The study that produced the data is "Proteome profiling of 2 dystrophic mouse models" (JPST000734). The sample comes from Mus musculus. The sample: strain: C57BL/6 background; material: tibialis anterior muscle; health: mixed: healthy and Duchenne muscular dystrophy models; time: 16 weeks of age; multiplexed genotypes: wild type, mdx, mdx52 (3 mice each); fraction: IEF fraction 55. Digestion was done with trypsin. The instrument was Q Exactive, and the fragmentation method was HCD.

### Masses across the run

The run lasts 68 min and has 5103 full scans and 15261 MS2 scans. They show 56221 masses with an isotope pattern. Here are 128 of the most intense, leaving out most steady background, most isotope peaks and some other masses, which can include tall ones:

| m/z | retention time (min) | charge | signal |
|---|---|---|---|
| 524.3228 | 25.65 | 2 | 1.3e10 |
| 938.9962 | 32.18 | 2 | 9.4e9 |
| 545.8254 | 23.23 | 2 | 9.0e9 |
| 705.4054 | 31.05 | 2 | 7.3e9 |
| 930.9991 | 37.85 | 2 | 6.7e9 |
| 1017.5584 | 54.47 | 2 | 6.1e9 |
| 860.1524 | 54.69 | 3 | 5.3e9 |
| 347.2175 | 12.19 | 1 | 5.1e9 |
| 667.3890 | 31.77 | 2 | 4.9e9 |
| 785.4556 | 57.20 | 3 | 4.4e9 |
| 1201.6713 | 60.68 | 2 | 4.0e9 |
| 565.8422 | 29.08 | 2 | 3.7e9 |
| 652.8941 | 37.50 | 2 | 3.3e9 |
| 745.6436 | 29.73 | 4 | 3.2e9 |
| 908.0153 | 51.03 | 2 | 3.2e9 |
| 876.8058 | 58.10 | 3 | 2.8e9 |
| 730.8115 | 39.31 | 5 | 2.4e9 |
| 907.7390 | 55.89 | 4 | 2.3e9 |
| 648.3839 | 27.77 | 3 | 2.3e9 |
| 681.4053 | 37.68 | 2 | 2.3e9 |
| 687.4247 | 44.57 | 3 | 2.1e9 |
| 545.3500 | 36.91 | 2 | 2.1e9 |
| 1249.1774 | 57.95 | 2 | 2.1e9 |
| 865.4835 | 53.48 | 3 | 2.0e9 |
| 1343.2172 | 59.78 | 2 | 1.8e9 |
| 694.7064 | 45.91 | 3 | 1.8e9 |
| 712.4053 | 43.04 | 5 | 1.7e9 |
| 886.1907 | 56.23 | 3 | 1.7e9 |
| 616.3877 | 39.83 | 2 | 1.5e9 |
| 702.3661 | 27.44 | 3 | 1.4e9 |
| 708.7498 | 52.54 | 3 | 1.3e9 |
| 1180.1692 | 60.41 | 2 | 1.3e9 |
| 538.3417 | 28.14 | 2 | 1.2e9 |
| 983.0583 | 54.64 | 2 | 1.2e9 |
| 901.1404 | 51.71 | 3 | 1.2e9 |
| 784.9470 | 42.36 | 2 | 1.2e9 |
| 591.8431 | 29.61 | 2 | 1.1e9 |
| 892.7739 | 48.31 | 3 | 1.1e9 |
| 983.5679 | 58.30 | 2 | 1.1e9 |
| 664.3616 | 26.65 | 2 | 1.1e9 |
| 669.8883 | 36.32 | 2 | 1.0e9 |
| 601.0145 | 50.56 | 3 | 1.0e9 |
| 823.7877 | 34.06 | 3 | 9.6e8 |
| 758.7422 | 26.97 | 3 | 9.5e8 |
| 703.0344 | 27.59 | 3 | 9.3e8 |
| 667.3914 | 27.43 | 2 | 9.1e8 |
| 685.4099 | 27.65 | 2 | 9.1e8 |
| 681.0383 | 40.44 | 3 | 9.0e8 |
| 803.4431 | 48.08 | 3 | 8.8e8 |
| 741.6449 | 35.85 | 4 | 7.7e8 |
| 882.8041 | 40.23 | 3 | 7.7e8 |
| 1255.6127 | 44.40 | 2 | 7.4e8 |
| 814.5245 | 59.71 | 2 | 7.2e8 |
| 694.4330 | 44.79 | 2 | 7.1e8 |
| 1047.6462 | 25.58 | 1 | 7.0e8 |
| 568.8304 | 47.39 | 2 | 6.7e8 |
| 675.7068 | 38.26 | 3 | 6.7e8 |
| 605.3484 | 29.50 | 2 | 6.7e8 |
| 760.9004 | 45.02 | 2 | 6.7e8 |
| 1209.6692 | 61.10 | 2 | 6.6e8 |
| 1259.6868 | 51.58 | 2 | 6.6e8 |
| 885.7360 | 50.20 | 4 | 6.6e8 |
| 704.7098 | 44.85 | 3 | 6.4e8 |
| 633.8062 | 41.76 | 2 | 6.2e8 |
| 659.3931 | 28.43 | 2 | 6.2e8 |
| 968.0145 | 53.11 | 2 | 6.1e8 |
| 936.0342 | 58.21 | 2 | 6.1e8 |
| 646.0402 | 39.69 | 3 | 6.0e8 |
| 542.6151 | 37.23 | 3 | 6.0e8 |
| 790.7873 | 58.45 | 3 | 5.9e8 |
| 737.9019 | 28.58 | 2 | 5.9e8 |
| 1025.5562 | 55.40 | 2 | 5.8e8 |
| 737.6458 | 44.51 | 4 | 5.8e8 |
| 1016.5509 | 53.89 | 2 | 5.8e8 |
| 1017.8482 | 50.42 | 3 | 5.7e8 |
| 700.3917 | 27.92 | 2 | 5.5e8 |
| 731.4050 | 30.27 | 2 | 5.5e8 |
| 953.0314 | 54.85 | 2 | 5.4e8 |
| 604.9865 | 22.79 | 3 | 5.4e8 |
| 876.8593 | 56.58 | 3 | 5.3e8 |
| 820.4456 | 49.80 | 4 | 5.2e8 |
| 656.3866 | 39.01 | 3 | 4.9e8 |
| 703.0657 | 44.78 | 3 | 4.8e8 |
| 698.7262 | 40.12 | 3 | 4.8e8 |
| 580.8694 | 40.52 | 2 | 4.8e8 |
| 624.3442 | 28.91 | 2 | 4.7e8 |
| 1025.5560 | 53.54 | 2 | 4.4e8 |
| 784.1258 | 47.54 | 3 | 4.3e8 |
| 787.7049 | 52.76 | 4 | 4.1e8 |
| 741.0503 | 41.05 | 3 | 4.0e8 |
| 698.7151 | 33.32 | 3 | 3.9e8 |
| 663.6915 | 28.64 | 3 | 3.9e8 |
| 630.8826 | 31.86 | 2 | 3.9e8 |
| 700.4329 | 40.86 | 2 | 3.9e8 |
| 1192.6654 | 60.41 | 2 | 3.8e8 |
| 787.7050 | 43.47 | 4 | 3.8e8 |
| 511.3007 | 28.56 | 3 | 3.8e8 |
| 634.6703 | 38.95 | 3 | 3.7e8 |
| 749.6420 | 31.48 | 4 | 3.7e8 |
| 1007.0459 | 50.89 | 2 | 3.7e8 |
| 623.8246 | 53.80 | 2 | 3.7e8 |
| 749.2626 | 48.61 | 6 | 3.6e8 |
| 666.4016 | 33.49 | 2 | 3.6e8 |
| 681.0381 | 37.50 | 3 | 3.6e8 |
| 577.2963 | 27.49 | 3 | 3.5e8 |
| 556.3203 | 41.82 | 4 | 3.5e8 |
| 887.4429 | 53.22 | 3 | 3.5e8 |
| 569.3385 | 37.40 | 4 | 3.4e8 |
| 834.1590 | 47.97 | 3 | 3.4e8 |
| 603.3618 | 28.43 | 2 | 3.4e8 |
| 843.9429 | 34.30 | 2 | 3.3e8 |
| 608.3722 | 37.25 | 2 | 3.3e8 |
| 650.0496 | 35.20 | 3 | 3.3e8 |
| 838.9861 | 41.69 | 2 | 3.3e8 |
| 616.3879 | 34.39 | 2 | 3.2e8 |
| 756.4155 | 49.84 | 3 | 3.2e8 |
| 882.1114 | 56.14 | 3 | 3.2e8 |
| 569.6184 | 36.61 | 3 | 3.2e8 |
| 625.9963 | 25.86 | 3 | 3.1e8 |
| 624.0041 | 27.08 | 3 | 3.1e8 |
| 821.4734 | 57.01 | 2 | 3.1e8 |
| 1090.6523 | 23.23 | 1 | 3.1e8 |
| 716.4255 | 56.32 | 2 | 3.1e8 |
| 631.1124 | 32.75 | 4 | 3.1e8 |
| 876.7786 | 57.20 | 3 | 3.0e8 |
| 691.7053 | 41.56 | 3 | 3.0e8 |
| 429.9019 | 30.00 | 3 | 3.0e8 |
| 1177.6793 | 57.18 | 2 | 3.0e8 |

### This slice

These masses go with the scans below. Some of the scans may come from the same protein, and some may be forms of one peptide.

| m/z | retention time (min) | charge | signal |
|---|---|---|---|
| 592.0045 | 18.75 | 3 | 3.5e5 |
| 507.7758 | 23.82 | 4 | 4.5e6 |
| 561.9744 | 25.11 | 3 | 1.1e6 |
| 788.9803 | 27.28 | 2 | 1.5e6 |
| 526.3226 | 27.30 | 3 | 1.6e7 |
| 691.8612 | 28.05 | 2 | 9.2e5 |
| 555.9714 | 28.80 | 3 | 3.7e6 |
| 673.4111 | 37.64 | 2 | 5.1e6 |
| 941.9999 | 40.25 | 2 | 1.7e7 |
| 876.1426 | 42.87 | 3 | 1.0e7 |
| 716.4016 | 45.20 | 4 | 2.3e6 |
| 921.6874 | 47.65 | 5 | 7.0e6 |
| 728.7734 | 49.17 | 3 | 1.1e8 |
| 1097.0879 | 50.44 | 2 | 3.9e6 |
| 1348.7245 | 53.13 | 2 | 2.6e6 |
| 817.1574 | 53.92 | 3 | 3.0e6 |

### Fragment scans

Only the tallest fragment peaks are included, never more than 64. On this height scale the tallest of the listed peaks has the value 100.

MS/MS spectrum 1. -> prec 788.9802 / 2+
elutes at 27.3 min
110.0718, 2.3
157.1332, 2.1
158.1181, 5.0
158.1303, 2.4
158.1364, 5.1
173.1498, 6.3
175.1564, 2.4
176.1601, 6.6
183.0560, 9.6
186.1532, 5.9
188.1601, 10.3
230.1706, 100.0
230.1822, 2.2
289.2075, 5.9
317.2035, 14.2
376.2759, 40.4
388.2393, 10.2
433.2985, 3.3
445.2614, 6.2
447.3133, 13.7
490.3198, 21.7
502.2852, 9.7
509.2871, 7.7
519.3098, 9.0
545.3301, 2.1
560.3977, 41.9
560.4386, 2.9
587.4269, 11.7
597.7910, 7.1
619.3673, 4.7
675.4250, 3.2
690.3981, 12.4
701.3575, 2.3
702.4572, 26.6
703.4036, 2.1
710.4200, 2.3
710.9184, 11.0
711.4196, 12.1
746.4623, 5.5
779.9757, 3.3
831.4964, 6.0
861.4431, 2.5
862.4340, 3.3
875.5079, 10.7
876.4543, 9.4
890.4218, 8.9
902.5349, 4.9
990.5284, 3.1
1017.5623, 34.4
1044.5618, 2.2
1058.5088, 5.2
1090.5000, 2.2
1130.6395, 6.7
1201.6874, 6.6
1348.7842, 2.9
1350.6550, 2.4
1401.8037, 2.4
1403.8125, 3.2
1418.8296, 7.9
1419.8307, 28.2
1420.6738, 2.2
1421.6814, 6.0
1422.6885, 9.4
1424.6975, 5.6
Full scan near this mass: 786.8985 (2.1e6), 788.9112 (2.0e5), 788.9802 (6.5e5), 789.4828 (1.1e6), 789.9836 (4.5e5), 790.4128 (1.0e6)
Peaks accounted for: y1 (376.2759), y2 (447.3133), y3 (560.3977), y4 (675.4250), y5 (746.4623), y6 (875.5079), y7 (990.5284), b1 (587.4269), b2 (702.4572), b3 (831.4964), b4 (902.5349), b5 (1017.5623), b5(2+) (509.2871), b6 (1130.6395), b7 (1201.6874), parent-H2O(2+) (779.9757), whole tag (230.1706)
Best candidate: (tmt)-K(tmt)DEADLAK(tmt), 0.99

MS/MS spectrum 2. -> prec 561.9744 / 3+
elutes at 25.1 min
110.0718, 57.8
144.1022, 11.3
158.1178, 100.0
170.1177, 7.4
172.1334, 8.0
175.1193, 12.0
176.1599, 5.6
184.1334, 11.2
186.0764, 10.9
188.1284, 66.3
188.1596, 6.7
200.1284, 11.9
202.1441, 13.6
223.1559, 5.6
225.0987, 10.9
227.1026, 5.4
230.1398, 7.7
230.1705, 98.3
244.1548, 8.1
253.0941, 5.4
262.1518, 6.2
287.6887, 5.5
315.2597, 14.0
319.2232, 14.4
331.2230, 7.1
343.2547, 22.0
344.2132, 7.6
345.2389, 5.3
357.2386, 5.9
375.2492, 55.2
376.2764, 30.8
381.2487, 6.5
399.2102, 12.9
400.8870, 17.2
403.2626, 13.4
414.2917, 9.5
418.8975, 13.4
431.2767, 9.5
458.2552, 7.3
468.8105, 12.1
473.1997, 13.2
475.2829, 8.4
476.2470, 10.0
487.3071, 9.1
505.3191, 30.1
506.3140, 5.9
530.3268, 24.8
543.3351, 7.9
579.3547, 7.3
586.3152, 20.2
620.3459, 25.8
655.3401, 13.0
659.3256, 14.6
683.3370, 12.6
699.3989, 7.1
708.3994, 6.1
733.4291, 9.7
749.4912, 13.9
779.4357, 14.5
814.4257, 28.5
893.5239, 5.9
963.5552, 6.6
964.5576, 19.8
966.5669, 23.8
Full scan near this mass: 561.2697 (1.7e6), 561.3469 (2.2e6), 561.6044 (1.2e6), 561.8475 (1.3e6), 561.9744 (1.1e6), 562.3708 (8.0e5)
Peaks accounted for: y1 (376.2764), y2 (505.3191), y3 (620.3459), y4 (733.4291), b1 (344.2132), b2 (458.2552), b3 (586.3152), b4 (699.3989), b5 (814.4257), b6(2+) (476.2470), y2-H2O (487.3071), y2-H2O(2+) (244.1548), immonium H (110.0718), whole tag (230.1705)
Best candidate: (tmt)-NNQIDHIDEK(tmt), 0.99

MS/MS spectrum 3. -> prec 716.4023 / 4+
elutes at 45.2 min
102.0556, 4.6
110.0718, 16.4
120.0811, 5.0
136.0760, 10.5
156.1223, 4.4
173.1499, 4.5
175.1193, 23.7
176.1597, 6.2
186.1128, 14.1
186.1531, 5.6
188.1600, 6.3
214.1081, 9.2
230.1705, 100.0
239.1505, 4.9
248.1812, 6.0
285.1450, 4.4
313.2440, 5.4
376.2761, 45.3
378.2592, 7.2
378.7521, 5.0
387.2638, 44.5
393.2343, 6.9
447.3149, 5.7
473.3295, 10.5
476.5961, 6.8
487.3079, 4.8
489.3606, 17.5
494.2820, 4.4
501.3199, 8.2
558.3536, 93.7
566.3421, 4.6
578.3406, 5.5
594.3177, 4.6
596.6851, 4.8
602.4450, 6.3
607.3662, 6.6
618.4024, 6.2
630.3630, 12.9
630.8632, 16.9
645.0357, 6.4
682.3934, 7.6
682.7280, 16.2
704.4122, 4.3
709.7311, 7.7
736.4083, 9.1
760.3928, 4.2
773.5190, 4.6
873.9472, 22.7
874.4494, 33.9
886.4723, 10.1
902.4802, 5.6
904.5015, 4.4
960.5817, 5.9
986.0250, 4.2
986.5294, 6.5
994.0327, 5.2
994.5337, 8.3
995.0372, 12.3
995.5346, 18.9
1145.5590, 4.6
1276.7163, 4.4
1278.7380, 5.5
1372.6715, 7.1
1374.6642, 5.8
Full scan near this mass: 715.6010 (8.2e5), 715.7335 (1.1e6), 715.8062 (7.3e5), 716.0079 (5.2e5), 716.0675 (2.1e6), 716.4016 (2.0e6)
Peaks accounted for: y1 (376.2761), y2 (489.3606), y3 (602.4450), y7(2+) (558.3536), b1 (393.2343), b2 (494.2820), b3 (607.3662), b4 (736.4083), b13(2+) (873.9472), b8-NH3(2+) (594.3177), immonium E (102.0556), immonium Y (136.0760), whole tag (230.1705), b13(2+)+i (874.4494)
Best candidate: (tmt)-YTLETRPNQEGIDVREELLK(tmt) with an M+1 precursor, 0.90

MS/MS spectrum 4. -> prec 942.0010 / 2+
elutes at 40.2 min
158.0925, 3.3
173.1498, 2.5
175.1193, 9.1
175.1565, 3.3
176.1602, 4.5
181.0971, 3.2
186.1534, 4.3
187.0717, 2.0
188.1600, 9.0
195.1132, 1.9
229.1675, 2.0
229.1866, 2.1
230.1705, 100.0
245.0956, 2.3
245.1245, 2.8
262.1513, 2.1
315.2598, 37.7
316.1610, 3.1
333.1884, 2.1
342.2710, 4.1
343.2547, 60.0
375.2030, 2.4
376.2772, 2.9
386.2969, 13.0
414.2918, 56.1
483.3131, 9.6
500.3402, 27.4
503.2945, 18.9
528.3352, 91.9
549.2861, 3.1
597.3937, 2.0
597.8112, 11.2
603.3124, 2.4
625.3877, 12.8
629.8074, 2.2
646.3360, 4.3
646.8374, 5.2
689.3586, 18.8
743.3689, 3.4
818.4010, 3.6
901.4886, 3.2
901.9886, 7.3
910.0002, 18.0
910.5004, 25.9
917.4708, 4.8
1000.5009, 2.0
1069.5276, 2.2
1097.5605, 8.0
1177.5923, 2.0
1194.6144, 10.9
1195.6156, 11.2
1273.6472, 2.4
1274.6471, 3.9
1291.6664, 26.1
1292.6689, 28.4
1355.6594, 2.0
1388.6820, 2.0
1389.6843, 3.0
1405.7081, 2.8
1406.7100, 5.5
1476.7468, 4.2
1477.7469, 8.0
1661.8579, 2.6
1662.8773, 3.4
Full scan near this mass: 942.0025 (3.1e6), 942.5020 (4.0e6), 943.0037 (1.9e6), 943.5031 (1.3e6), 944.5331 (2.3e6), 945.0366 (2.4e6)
Peaks accounted for: y1 (175.1193), y2 (262.1513), y3 (333.1884), y5 (503.2945), y7 (689.3586), y8 (818.4010), y9 (917.4708), y12(2+) (629.8074), y13 (1355.6594), b1 (343.2547), b2 (414.2918), b3 (528.3352), b4 (625.3877), y1-NH3 (158.0925), y2-NH3 (245.1245), y3-NH3 (316.1610), y10-CH4SO (1000.5009), y11-CH4SO (1097.5605), y12-CH4SO (1194.6144), y12-CH4SO(2+) (597.8112), y13-CH4SO (1291.6664), y14-CH4SO (1405.7081), y15-CH4SO (1476.7468), a1 (315.2598), a2 (386.2969), a3 (500.3402), a4 (597.3937), parent-CH4SO(2+) (910.0002), internal-EG (187.0717), internal-PP (195.1132), internal-PM(ox) (245.0956), whole tag (230.1705), parent-CH4SO(2+)+i (910.5004), y12-CH4SO+i (1195.6156), y13-CH4SO+i (1292.6689)
Best candidate: (tmt)-LANPPPM(ox)VEGEGLASR, 0.99

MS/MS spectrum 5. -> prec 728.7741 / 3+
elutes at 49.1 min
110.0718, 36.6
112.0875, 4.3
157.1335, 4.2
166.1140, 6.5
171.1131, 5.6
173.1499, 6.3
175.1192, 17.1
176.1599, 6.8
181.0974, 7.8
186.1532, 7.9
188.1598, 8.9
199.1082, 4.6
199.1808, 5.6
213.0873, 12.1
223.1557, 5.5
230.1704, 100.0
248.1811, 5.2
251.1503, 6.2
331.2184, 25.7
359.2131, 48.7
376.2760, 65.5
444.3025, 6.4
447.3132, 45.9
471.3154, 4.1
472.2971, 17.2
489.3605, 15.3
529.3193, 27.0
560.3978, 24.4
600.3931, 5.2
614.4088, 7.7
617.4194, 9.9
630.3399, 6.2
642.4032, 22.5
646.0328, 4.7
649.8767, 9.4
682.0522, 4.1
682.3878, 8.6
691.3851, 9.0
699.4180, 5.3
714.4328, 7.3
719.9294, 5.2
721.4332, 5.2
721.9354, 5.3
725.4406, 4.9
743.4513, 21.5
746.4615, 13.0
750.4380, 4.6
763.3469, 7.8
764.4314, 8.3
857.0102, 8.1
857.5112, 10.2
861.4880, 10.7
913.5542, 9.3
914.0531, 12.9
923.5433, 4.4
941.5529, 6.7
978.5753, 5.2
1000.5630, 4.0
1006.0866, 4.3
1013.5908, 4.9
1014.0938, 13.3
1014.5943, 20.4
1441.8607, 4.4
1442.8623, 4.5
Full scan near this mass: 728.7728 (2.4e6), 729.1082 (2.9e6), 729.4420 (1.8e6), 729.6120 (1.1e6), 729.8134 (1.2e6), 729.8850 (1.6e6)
Peaks accounted for: y1 (376.2760), y2 (489.3605), y3 (617.4194), y4 (746.4615), y5 (861.4880), y10 (1441.8607), y10(2+) (721.4332), y13(2+) (857.0102), y14(2+) (913.5542), b1 (359.2131), b2 (472.2971), b3 (529.3193), b4 (642.4032), b5 (743.4513), b7 (941.5529), b11(2+) (719.9294), y3-NH3 (600.3931), y6-NH3 (1000.5630), b5-H2O (725.4406), b7-H2O (923.5433), a1 (331.2184), a2 (444.3025), a4 (614.4088), internal-LG (171.1131), internal-TP-H2O (181.0974), internal-TP (199.1082), immonium R-NH3 (112.0875), whole tag (230.1704), y10(2+)+i (721.9354), y13(2+)+i (857.5112), y14(2+)+i (914.0531), y10+i (1442.8623)
Best candidate: (tmt)-ELGITPTIIRDEQLK(tmt), 0.99

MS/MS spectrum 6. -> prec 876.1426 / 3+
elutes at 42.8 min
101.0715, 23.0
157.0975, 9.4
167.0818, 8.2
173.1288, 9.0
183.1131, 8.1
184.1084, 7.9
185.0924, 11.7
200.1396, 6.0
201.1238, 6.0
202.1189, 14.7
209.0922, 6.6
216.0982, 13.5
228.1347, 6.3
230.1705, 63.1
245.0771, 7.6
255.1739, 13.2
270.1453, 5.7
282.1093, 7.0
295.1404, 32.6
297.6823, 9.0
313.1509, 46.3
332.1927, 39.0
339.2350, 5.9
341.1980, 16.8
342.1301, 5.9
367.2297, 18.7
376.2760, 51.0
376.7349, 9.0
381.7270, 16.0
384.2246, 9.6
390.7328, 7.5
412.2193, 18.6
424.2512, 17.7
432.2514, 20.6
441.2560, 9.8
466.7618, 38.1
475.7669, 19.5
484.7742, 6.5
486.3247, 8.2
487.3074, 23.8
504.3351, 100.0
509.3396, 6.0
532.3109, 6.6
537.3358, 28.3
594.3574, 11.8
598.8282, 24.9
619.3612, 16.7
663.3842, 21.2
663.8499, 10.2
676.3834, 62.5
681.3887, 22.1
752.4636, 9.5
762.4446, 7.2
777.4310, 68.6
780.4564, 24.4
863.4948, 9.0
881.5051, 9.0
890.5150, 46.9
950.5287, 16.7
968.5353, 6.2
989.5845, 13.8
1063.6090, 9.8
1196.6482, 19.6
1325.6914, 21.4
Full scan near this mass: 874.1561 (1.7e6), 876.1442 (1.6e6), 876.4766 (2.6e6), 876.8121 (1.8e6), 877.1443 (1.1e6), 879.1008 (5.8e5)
Peaks accounted for: y1 (376.2760), y2 (504.3351), y3 (619.3612), y4 (676.3834), y5 (777.4310), y6 (890.5150), y7 (989.5845), b1 (367.2297), b2 (424.2512), b3 (537.3358), b4 (594.3574), b4(2+) (297.6823), b5 (681.3887), b5(2+) (341.1980), b6 (780.4564), b6(2+) (390.7328), b7 (881.5051), b7(2+) (441.2560), b8 (968.5353), b8(2+) (484.7742), b10 (1196.6482), b10(2+) (598.8282), b11 (1325.6914), y2-H2O (486.3247), y2-NH3 (487.3074), b5-H2O (663.3842), b5-H2O(2+) (332.1927), b6-H2O (762.4446), b6-H2O(2+) (381.7270), b7-H2O (863.4948), b7-H2O(2+) (432.2514), b8-H2O (950.5287), b8-H2O(2+) (475.7669), b9-H2O (1063.6090), b9-H2O(2+) (532.3109), a1 (339.2350), a3 (509.3396), a6 (752.4636), internal-PS-CO (157.0975), internal-PS-H2O (167.0818), internal-VT-CO (173.1288), internal-VT-H2O (183.1131), internal-PS (185.0924), internal-QV-CO (200.1396), internal-VT (201.1238), internal-SQ (216.0982), internal-QV (228.1347), internal-DE (245.0771), internal-PSQ-H2O (295.1404), internal-PSQ (313.1509), internal-DEP (342.1301), internal-PSQV (412.2193), immonium Q (101.0715), whole tag (230.1705)
Best candidate: (tmt)-HGIGSVTSIDEPSQVITGN(deam)QK(tmt), 0.99

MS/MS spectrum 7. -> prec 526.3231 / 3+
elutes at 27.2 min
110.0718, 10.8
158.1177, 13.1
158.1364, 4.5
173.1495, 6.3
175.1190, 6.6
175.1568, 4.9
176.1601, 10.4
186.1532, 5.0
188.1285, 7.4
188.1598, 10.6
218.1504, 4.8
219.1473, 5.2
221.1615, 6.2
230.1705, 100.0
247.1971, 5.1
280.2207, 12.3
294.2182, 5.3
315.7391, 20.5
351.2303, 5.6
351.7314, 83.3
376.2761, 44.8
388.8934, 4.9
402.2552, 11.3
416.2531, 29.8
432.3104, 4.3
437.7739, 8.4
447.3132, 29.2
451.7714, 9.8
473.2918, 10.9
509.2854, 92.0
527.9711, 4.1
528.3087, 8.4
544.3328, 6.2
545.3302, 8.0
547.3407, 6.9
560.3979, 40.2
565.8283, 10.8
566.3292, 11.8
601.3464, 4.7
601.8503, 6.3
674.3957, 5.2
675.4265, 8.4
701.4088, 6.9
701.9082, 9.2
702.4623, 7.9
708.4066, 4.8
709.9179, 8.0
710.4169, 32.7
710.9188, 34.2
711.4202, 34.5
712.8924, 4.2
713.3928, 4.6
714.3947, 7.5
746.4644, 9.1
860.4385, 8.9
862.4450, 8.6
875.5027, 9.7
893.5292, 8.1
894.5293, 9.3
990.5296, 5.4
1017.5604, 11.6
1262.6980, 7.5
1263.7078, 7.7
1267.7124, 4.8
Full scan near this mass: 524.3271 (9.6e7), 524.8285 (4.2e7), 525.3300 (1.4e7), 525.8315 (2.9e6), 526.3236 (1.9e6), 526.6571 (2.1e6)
Same neutral mass as scan 1, in a different charge state and at about the same time. Recurring here: that scan's b5(2+), y1, y2, y3, y4, y5, y6 and y7.
Peaks accounted for: y1 (376.2761), y2 (447.3132), y3 (560.3979), y4 (675.4265), y5 (746.4644), y6 (875.5027), y7 (990.5296), b1(2+) (294.2182), b2 (702.4623), b2(2+) (351.7314), b3(2+) (416.2531), b4(2+) (451.7714), b5 (1017.5604), b5(2+) (509.2854), b6(2+) (565.8283), b7(2+) (601.3464), whole tag (230.1705), b6(2+)+i (566.3292), b7(2+)+i (601.8503)
Best candidate: (tmt)-K(tmt)DEADLAK(tmt), 0.99

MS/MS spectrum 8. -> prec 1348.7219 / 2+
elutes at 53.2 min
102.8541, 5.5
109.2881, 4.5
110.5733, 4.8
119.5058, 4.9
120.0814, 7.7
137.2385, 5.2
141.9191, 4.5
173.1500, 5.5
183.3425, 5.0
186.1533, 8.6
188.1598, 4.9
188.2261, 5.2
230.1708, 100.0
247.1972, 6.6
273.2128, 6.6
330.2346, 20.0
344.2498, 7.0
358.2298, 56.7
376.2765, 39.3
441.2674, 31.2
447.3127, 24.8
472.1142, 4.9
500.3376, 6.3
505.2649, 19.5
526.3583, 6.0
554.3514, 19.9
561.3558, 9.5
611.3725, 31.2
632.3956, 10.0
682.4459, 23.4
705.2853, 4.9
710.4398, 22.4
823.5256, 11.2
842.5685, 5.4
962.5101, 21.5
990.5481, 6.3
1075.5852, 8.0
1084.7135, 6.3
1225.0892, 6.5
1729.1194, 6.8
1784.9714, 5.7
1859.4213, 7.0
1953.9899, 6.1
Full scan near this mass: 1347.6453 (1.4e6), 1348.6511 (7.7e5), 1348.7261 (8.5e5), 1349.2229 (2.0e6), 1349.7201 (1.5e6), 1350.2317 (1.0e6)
Peaks accounted for: y1 (376.2765), y2 (447.3127), y3 (561.3558), y4 (632.3956), y8 (962.5101), b1 (358.2298), b2 (505.2649), b2-CH4SO (441.2674), b3-CH4SO (554.3514), b4-CH4SO (611.3725), b5-CH4SO (710.4398), b6-CH4SO (823.5256), b15-CH4SO (1784.9714), a1 (330.2346), whole tag (230.1708)
Best candidate: (tmt)-QM(ox)IGVLQESYLNLGGSEANAK(tmt), 0.90

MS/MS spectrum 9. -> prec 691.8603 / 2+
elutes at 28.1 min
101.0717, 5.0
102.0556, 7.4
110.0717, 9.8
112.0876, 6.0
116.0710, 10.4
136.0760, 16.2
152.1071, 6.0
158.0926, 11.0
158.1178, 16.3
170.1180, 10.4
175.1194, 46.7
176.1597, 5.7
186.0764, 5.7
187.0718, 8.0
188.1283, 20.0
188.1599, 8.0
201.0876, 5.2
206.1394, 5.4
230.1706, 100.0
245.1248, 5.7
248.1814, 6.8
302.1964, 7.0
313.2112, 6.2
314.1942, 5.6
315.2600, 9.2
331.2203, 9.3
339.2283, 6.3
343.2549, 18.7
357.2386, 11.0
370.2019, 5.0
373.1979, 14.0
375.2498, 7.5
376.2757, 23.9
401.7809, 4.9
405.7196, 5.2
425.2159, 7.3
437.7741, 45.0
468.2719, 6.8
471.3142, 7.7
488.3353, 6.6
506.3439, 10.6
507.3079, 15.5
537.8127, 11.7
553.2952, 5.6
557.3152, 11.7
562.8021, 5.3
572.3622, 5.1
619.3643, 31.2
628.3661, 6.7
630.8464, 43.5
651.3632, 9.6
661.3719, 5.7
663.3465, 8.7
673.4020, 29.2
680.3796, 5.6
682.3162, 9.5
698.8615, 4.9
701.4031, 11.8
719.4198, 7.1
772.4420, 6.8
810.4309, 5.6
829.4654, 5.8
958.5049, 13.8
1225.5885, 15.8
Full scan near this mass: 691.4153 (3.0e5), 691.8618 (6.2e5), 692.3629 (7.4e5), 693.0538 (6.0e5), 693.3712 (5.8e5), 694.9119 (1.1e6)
Peaks accounted for: y1 (175.1194), y3 (425.2159), y6 (682.3162), b1 (343.2549), b2 (471.3142), b3 (572.3622), b4 (701.4031), b5 (772.4420), b6 (829.4654), b7 (958.5049), y1-NH3 (158.0926), y2-NH3 (245.1248), a1 (315.2600), immonium Q (101.0717), immonium E (102.0556), immonium R-NH3 (112.0876), immonium Y (136.0760), whole tag (230.1706)
Best candidate: (tmt)-LQTEAGEYSR, 0.99

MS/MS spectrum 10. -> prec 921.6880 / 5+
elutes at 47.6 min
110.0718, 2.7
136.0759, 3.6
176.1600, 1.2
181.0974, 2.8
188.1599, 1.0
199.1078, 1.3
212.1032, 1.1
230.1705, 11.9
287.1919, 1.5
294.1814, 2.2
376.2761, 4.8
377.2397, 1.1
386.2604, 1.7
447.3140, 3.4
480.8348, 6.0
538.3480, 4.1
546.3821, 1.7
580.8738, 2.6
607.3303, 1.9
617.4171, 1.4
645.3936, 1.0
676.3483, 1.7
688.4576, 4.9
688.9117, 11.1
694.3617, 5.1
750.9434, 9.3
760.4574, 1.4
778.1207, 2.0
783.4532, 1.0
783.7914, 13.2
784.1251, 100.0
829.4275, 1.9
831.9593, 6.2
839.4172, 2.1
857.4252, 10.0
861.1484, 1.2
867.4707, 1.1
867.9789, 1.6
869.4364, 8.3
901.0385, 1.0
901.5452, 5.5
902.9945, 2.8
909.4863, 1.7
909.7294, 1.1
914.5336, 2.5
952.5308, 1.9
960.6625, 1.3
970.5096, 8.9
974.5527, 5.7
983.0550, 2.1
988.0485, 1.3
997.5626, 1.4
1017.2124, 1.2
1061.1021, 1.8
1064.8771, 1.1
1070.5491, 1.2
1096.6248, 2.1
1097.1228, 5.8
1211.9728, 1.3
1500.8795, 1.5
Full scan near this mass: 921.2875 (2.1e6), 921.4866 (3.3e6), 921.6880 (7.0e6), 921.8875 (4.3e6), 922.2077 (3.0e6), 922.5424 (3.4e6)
Peaks accounted for: y1 (376.2761), y4 (960.6625), y4(2+) (480.8348), y5(2+) (538.3480), y7(2+) (645.3936), y9 (1500.8795), y9(2+) (750.9434), b1 (377.2397), b3 (607.3303), b4 (694.3617), b5 (857.4252), b6 (970.5096), y11-NH3(2+) (867.9789), b4-H2O (676.3483), b5-H2O (839.4172), a5 (829.4275), immonium H (110.0718), immonium Y (136.0759), whole tag (230.1705)
Best candidate: (tmt)-FTESYIPTIIC(cam)SHEDK(tmt)DDLGANHPNVDDINK(tmt)K(tmt) with an M+2 precursor, 0.80 or (tmt)-FTESYIPTIIC(cam)SHEDK(tmt)DDLGAN(deam)HPNVDDINK(tmt)K(tmt) with an M+1 precursor, 0.05

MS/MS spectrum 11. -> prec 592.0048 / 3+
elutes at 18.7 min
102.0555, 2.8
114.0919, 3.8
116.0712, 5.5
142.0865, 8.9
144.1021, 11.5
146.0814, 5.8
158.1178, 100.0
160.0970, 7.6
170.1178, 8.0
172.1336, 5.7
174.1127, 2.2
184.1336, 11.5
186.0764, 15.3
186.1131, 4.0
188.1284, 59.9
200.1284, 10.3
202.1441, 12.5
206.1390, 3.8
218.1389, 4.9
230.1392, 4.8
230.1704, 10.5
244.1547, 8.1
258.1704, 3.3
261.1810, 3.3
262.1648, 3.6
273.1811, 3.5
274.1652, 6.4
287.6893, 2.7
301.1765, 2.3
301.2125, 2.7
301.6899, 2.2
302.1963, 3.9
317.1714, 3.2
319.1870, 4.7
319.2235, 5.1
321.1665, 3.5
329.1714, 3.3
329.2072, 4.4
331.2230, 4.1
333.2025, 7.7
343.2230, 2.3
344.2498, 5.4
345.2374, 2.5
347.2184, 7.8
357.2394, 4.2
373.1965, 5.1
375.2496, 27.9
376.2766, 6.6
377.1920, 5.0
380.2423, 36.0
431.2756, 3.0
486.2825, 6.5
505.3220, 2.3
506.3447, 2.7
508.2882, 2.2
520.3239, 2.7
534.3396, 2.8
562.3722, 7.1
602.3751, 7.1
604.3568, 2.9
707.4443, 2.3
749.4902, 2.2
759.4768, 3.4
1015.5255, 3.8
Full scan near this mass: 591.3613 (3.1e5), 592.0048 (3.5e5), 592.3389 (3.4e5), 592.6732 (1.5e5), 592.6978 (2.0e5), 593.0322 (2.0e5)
Peaks accounted for: y1 (376.2766), y2 (505.3220), y3 (602.3751), y3(2+) (301.6899), y7 (1015.5255), b3 (759.4768), b3(2+) (380.2423), b5(2+) (486.2825), y2-H2O(2+) (244.1547), immonium E (102.0555), whole tag (230.1704)
Best candidate: (tmt)-K(tmt)GDPDSNPEK(tmt), 0.90

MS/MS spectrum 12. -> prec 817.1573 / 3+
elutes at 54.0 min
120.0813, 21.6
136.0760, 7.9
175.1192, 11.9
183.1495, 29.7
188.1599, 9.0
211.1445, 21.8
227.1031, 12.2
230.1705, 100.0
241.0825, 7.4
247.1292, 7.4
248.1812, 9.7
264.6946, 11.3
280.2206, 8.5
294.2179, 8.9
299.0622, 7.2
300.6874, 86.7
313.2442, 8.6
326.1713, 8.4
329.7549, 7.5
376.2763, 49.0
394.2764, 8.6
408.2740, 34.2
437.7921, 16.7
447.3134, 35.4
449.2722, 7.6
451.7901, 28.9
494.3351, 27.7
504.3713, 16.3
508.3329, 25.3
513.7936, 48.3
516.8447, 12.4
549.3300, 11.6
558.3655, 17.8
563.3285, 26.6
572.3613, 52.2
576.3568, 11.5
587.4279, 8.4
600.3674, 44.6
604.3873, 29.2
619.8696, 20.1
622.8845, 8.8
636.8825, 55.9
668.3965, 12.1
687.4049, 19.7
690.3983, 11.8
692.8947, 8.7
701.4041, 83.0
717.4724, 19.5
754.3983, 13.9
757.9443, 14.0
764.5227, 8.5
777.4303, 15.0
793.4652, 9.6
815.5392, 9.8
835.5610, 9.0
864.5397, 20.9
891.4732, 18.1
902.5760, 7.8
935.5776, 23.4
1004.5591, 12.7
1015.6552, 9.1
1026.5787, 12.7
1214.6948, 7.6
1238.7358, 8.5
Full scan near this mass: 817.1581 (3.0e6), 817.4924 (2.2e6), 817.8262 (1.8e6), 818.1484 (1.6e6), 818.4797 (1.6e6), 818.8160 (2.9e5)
Peaks accounted for: y1 (376.2763), y2 (604.3873), y3 (717.4724), y4 (864.5397), y5 (935.5776), b1 (587.4279), b1(2+) (294.2179), b3 (815.5392), b3(2+) (408.2740), b4 (902.5760), b4(2+) (451.7901), b5 (1015.6552), b5(2+) (508.3329), b6(2+) (572.3613), b7(2+) (636.8825), b8(2+) (701.4041), b9(2+) (757.9443), b10(2+) (793.4652), b8-NH3(2+) (692.8947), immonium F (120.0813), whole tag (230.1705)
Best candidate: (tmt)-K(tmt)VESLQEEIAFLK(succ)K(tmt), 0.90

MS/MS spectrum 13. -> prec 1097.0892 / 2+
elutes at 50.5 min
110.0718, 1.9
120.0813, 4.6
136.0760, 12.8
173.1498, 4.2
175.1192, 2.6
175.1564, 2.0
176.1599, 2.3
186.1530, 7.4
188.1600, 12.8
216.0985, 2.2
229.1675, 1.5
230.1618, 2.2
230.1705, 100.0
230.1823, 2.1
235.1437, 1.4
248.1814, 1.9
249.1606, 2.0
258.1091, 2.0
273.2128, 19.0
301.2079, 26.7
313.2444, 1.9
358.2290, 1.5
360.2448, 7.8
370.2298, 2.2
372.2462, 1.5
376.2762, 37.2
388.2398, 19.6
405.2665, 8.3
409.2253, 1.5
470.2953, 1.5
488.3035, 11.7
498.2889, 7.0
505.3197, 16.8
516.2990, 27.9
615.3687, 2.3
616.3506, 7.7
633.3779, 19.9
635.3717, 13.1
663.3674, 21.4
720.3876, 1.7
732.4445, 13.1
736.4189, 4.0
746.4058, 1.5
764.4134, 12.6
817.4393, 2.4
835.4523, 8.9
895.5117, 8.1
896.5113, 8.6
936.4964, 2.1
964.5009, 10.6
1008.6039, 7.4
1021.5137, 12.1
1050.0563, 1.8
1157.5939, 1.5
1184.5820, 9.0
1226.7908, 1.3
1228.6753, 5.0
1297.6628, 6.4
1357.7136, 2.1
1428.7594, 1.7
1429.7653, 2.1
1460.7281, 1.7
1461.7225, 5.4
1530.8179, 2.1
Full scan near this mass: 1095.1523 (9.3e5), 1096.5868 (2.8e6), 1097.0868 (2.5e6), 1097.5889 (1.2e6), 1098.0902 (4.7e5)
Peaks accounted for: y1 (376.2762), y2 (505.3197), y3 (633.3779), y4 (732.4445), y5 (895.5117), y8 (1228.6753), y9 (1357.7136), y10 (1428.7594), b1 (301.2079), b2 (388.2398), b3 (516.2990), b4 (663.3674), b5 (764.4134), b6 (835.4523), b7 (964.5009), b8 (1021.5137), b9 (1184.5820), b10 (1297.6628), b11 (1460.7281), y3-H2O (615.3687), y3-NH3 (616.3506), b2-H2O (370.2298), b3-H2O (498.2889), b5-H2O (746.4058), b6-H2O (817.4393), a1 (273.2128), a2 (360.2448), a3 (488.3035), a4 (635.3717), a5 (736.4189), a7 (936.4964), internal-SQ (216.0985), internal-QE (258.1091), immonium F (120.0813), immonium Y (136.0760), whole tag (230.1705), y5+i (896.5113), y10+i (1429.7653), b11+i (1461.7225)
Best candidate: (tmt)-ASQFTAEGYLYVQEK(tmt) with an M+1 precursor, 0.99

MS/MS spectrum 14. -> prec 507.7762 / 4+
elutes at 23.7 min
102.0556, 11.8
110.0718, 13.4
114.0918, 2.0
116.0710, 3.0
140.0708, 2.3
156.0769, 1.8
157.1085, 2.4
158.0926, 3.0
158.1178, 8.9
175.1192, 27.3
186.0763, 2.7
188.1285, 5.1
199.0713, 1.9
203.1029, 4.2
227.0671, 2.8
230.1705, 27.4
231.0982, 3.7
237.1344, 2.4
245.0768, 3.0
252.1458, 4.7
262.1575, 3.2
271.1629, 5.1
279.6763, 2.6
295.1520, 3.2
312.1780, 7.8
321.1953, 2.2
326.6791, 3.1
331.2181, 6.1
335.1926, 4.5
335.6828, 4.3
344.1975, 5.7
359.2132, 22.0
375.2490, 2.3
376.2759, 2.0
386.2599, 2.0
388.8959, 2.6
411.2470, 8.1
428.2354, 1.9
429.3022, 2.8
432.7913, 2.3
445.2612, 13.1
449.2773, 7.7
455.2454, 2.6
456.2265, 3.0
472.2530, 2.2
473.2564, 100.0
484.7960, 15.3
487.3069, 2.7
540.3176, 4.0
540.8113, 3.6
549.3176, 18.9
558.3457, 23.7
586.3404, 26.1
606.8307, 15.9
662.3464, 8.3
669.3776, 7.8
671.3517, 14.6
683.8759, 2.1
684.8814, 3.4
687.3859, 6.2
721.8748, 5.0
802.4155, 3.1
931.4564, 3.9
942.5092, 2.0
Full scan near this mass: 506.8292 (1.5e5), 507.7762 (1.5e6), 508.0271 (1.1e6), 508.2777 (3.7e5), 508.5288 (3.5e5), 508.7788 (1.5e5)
Peaks accounted for: y1 (175.1192), y2 (312.1780), y3 (411.2470), y5(2+) (449.2773), y6(2+) (484.7960), y7(2+) (549.3176), y8(2+) (606.8307), y9(2+) (671.3517), y10(2+) (721.8748), b1 (359.2132), b2 (473.2564), b3 (586.3404), b4 (687.3859), b6 (931.4564), y1-H2O (157.1085), y1-NH3 (158.0926), y2-NH3 (295.1520), y7-H2O(2+) (540.3176), y9-H2O(2+) (662.3464), b2-H2O (455.2454), b2-NH3 (456.2265), b4-H2O (669.3776), a1 (331.2181), a2 (445.2612), a3 (558.3457), internal-TE-CO (203.1029), internal-ED-H2O (227.0671), internal-TE (231.0982), internal-VH (237.1344), internal-ED (245.0768), internal-AK(tmt) (429.3022), internal-K(tmt)E (487.3069), immonium E (102.0556), immonium H (110.0718), whole tag (230.1705)
Best candidate: (tmt)-ENITEDEAK(tmt)EVHR, 0.99

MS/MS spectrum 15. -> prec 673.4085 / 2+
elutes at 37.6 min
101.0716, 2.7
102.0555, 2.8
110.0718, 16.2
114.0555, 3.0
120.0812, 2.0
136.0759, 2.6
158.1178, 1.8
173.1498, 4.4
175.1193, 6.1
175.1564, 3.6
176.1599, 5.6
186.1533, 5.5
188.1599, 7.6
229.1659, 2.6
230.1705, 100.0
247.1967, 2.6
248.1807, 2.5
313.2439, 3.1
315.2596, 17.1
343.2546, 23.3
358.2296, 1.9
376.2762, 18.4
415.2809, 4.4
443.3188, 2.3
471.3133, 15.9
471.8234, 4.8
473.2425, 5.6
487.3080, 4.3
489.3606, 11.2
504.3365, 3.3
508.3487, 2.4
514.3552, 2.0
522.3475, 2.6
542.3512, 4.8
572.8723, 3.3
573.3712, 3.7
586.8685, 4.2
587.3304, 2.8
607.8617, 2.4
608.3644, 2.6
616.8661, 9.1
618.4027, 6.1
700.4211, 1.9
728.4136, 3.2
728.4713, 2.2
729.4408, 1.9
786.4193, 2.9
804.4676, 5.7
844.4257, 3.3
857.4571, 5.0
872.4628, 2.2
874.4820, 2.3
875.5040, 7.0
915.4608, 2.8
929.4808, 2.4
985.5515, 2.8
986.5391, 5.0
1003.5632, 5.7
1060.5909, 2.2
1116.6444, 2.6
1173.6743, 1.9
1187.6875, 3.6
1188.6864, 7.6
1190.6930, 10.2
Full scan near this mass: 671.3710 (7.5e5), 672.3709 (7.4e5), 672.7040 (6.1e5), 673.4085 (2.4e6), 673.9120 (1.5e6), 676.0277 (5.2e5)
Peaks accounted for: y2 (489.3606), y3 (618.4027), y5 (804.4676), y6 (875.5040), y7 (1003.5632), b1 (343.2546), b2 (471.3133), b3 (542.3512), b5 (728.4136), b6 (857.4571), b7(2+) (607.8617), y4-H2O (729.4408), y7-H2O (985.5515), y7-NH3 (986.5391), a1 (315.2596), a2 (443.3188), a3 (514.3552), a5 (700.4211), immonium Q (101.0716), immonium E (102.0555), whole tag (230.1705), b7(2+)+i (608.3644)
Best candidate: (tmt)-IQAGEEK(tmt)L, 0.99

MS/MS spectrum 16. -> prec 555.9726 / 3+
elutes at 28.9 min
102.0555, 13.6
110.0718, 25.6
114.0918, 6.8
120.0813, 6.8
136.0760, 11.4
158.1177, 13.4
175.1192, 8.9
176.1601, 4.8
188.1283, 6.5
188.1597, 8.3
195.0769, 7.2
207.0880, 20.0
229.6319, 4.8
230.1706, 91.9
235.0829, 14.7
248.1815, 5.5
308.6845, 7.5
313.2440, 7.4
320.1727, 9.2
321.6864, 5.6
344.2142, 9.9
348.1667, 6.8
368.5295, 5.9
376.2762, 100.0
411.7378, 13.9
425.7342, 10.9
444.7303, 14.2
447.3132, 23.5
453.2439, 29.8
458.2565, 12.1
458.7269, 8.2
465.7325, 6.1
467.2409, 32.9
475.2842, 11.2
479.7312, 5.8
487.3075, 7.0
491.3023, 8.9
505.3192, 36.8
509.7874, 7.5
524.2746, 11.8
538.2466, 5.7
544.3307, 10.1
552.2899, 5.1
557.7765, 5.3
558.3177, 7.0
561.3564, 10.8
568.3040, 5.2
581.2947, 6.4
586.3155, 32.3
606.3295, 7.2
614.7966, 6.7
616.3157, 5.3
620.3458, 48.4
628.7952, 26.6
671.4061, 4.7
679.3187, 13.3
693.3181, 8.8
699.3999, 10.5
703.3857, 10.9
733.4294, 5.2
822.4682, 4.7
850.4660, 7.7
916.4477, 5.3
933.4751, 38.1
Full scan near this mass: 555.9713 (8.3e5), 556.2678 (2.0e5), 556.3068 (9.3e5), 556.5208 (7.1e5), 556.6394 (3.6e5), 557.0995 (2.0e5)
Compared with scan 2, the neutral mass is about 18.01 Da lighter. Recurring here: that scan's b1, b2, b3, b4, y1, y2, y3 and y4. Moved by the same mass, divided by the ion's charge: scan 2's b6(2+) to 467.2409.
Peaks accounted for: y1 (376.2762), y2 (505.3192), y3 (620.3458), y4 (733.4294), b1 (344.2142), b2 (458.2565), b3 (586.3155), b4 (699.3999), b6 (933.4751), b6(2+) (467.2409), b8(2+) (581.2947), y2-H2O (487.3075), b3-H2O (568.3040), b6-NH3 (916.4477), b6-NH3(2+) (458.7269), a3 (558.3177), a4 (671.4061), internal-D(-h2o)H-CO (207.0880), internal-D(-h2o)H (235.0829), internal-ID(-h2o)H (348.1667), immonium E (102.0555), immonium H (110.0718), whole tag (230.1706)
Best candidate: (tmt)-NNQID(-h2o)HIDEK(tmt), 0.90

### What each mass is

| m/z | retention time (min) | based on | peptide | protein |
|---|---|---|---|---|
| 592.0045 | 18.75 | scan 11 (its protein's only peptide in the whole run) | (tmt)-K(tmt)GDPDSNPEK(tmt) | Dnajc12 (rests on one peptide) |
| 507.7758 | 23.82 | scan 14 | (tmt)-ENITEDEAK(tmt)EVHR | Brox |
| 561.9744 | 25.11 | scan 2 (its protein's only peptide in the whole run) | (tmt)-NNQIDHIDEK(tmt) | Lum (rests on one peptide) |
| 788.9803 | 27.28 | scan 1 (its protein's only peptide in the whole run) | (tmt)-K(tmt)DEADLAK(tmt) | Dhx29 (rests on one peptide) |
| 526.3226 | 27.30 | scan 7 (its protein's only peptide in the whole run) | (tmt)-K(tmt)DEADLAK(tmt) | Dhx29 (rests on one peptide) |
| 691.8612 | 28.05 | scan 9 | (tmt)-LQTEAGEYSR | Myh8 |
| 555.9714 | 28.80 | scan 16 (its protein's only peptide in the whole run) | (tmt)-NNQID(-h2o)HIDEK(tmt) | Lum (rests on one peptide) |
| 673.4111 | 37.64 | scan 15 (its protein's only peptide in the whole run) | (tmt)-IQAGEEK(tmt)L | Slc27a4 (rests on one peptide) |
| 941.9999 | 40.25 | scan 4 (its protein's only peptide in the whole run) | (tmt)-LANPPPM(ox)VEGEGLASR | Ank3 (rests on one peptide) |
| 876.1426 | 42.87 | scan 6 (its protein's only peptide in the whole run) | (tmt)-HGIGSVTSIDEPSQVITGN(deam)QK(tmt) | Ppp1r3a (rests on one peptide) |
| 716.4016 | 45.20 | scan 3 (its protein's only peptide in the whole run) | (tmt)-YTLETRPNQEGIDVREELLK(tmt) with an M+1 precursor | Ide (rests on one peptide) |
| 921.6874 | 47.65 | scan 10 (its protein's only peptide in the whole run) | (tmt)-FTESYIPTIIC(cam)SHEDK(tmt)DDLGANHPNVDDINK(tmt)K(tmt) with an M+2 precursor (uncertain) | Ppp1r3a (rests on one peptide) |
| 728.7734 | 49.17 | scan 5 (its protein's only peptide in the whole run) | (tmt)-ELGITPTIIRDEQLK(tmt) | Npepl1 (rests on one peptide) |
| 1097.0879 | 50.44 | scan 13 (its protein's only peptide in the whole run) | (tmt)-ASQFTAEGYLYVQEK(tmt) with an M+1 precursor | Arhgap10 (rests on one peptide) |
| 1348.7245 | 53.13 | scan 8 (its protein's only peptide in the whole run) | (tmt)-QM(ox)IGVLQESYLNLGGSEANAK(tmt) | Mterf2 (rests on one peptide) |
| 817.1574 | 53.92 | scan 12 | (tmt)-K(tmt)VESLQEEIAFLK(succ)K(tmt) | Vim |

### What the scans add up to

- Scans 6 and 10: 2 peptides of Protein phosphatase 1 regulatory subunit 3A (Ppp1r3a, Q99MR9). These scans cover residues 281-312 and 814-834 of its 1089 residues.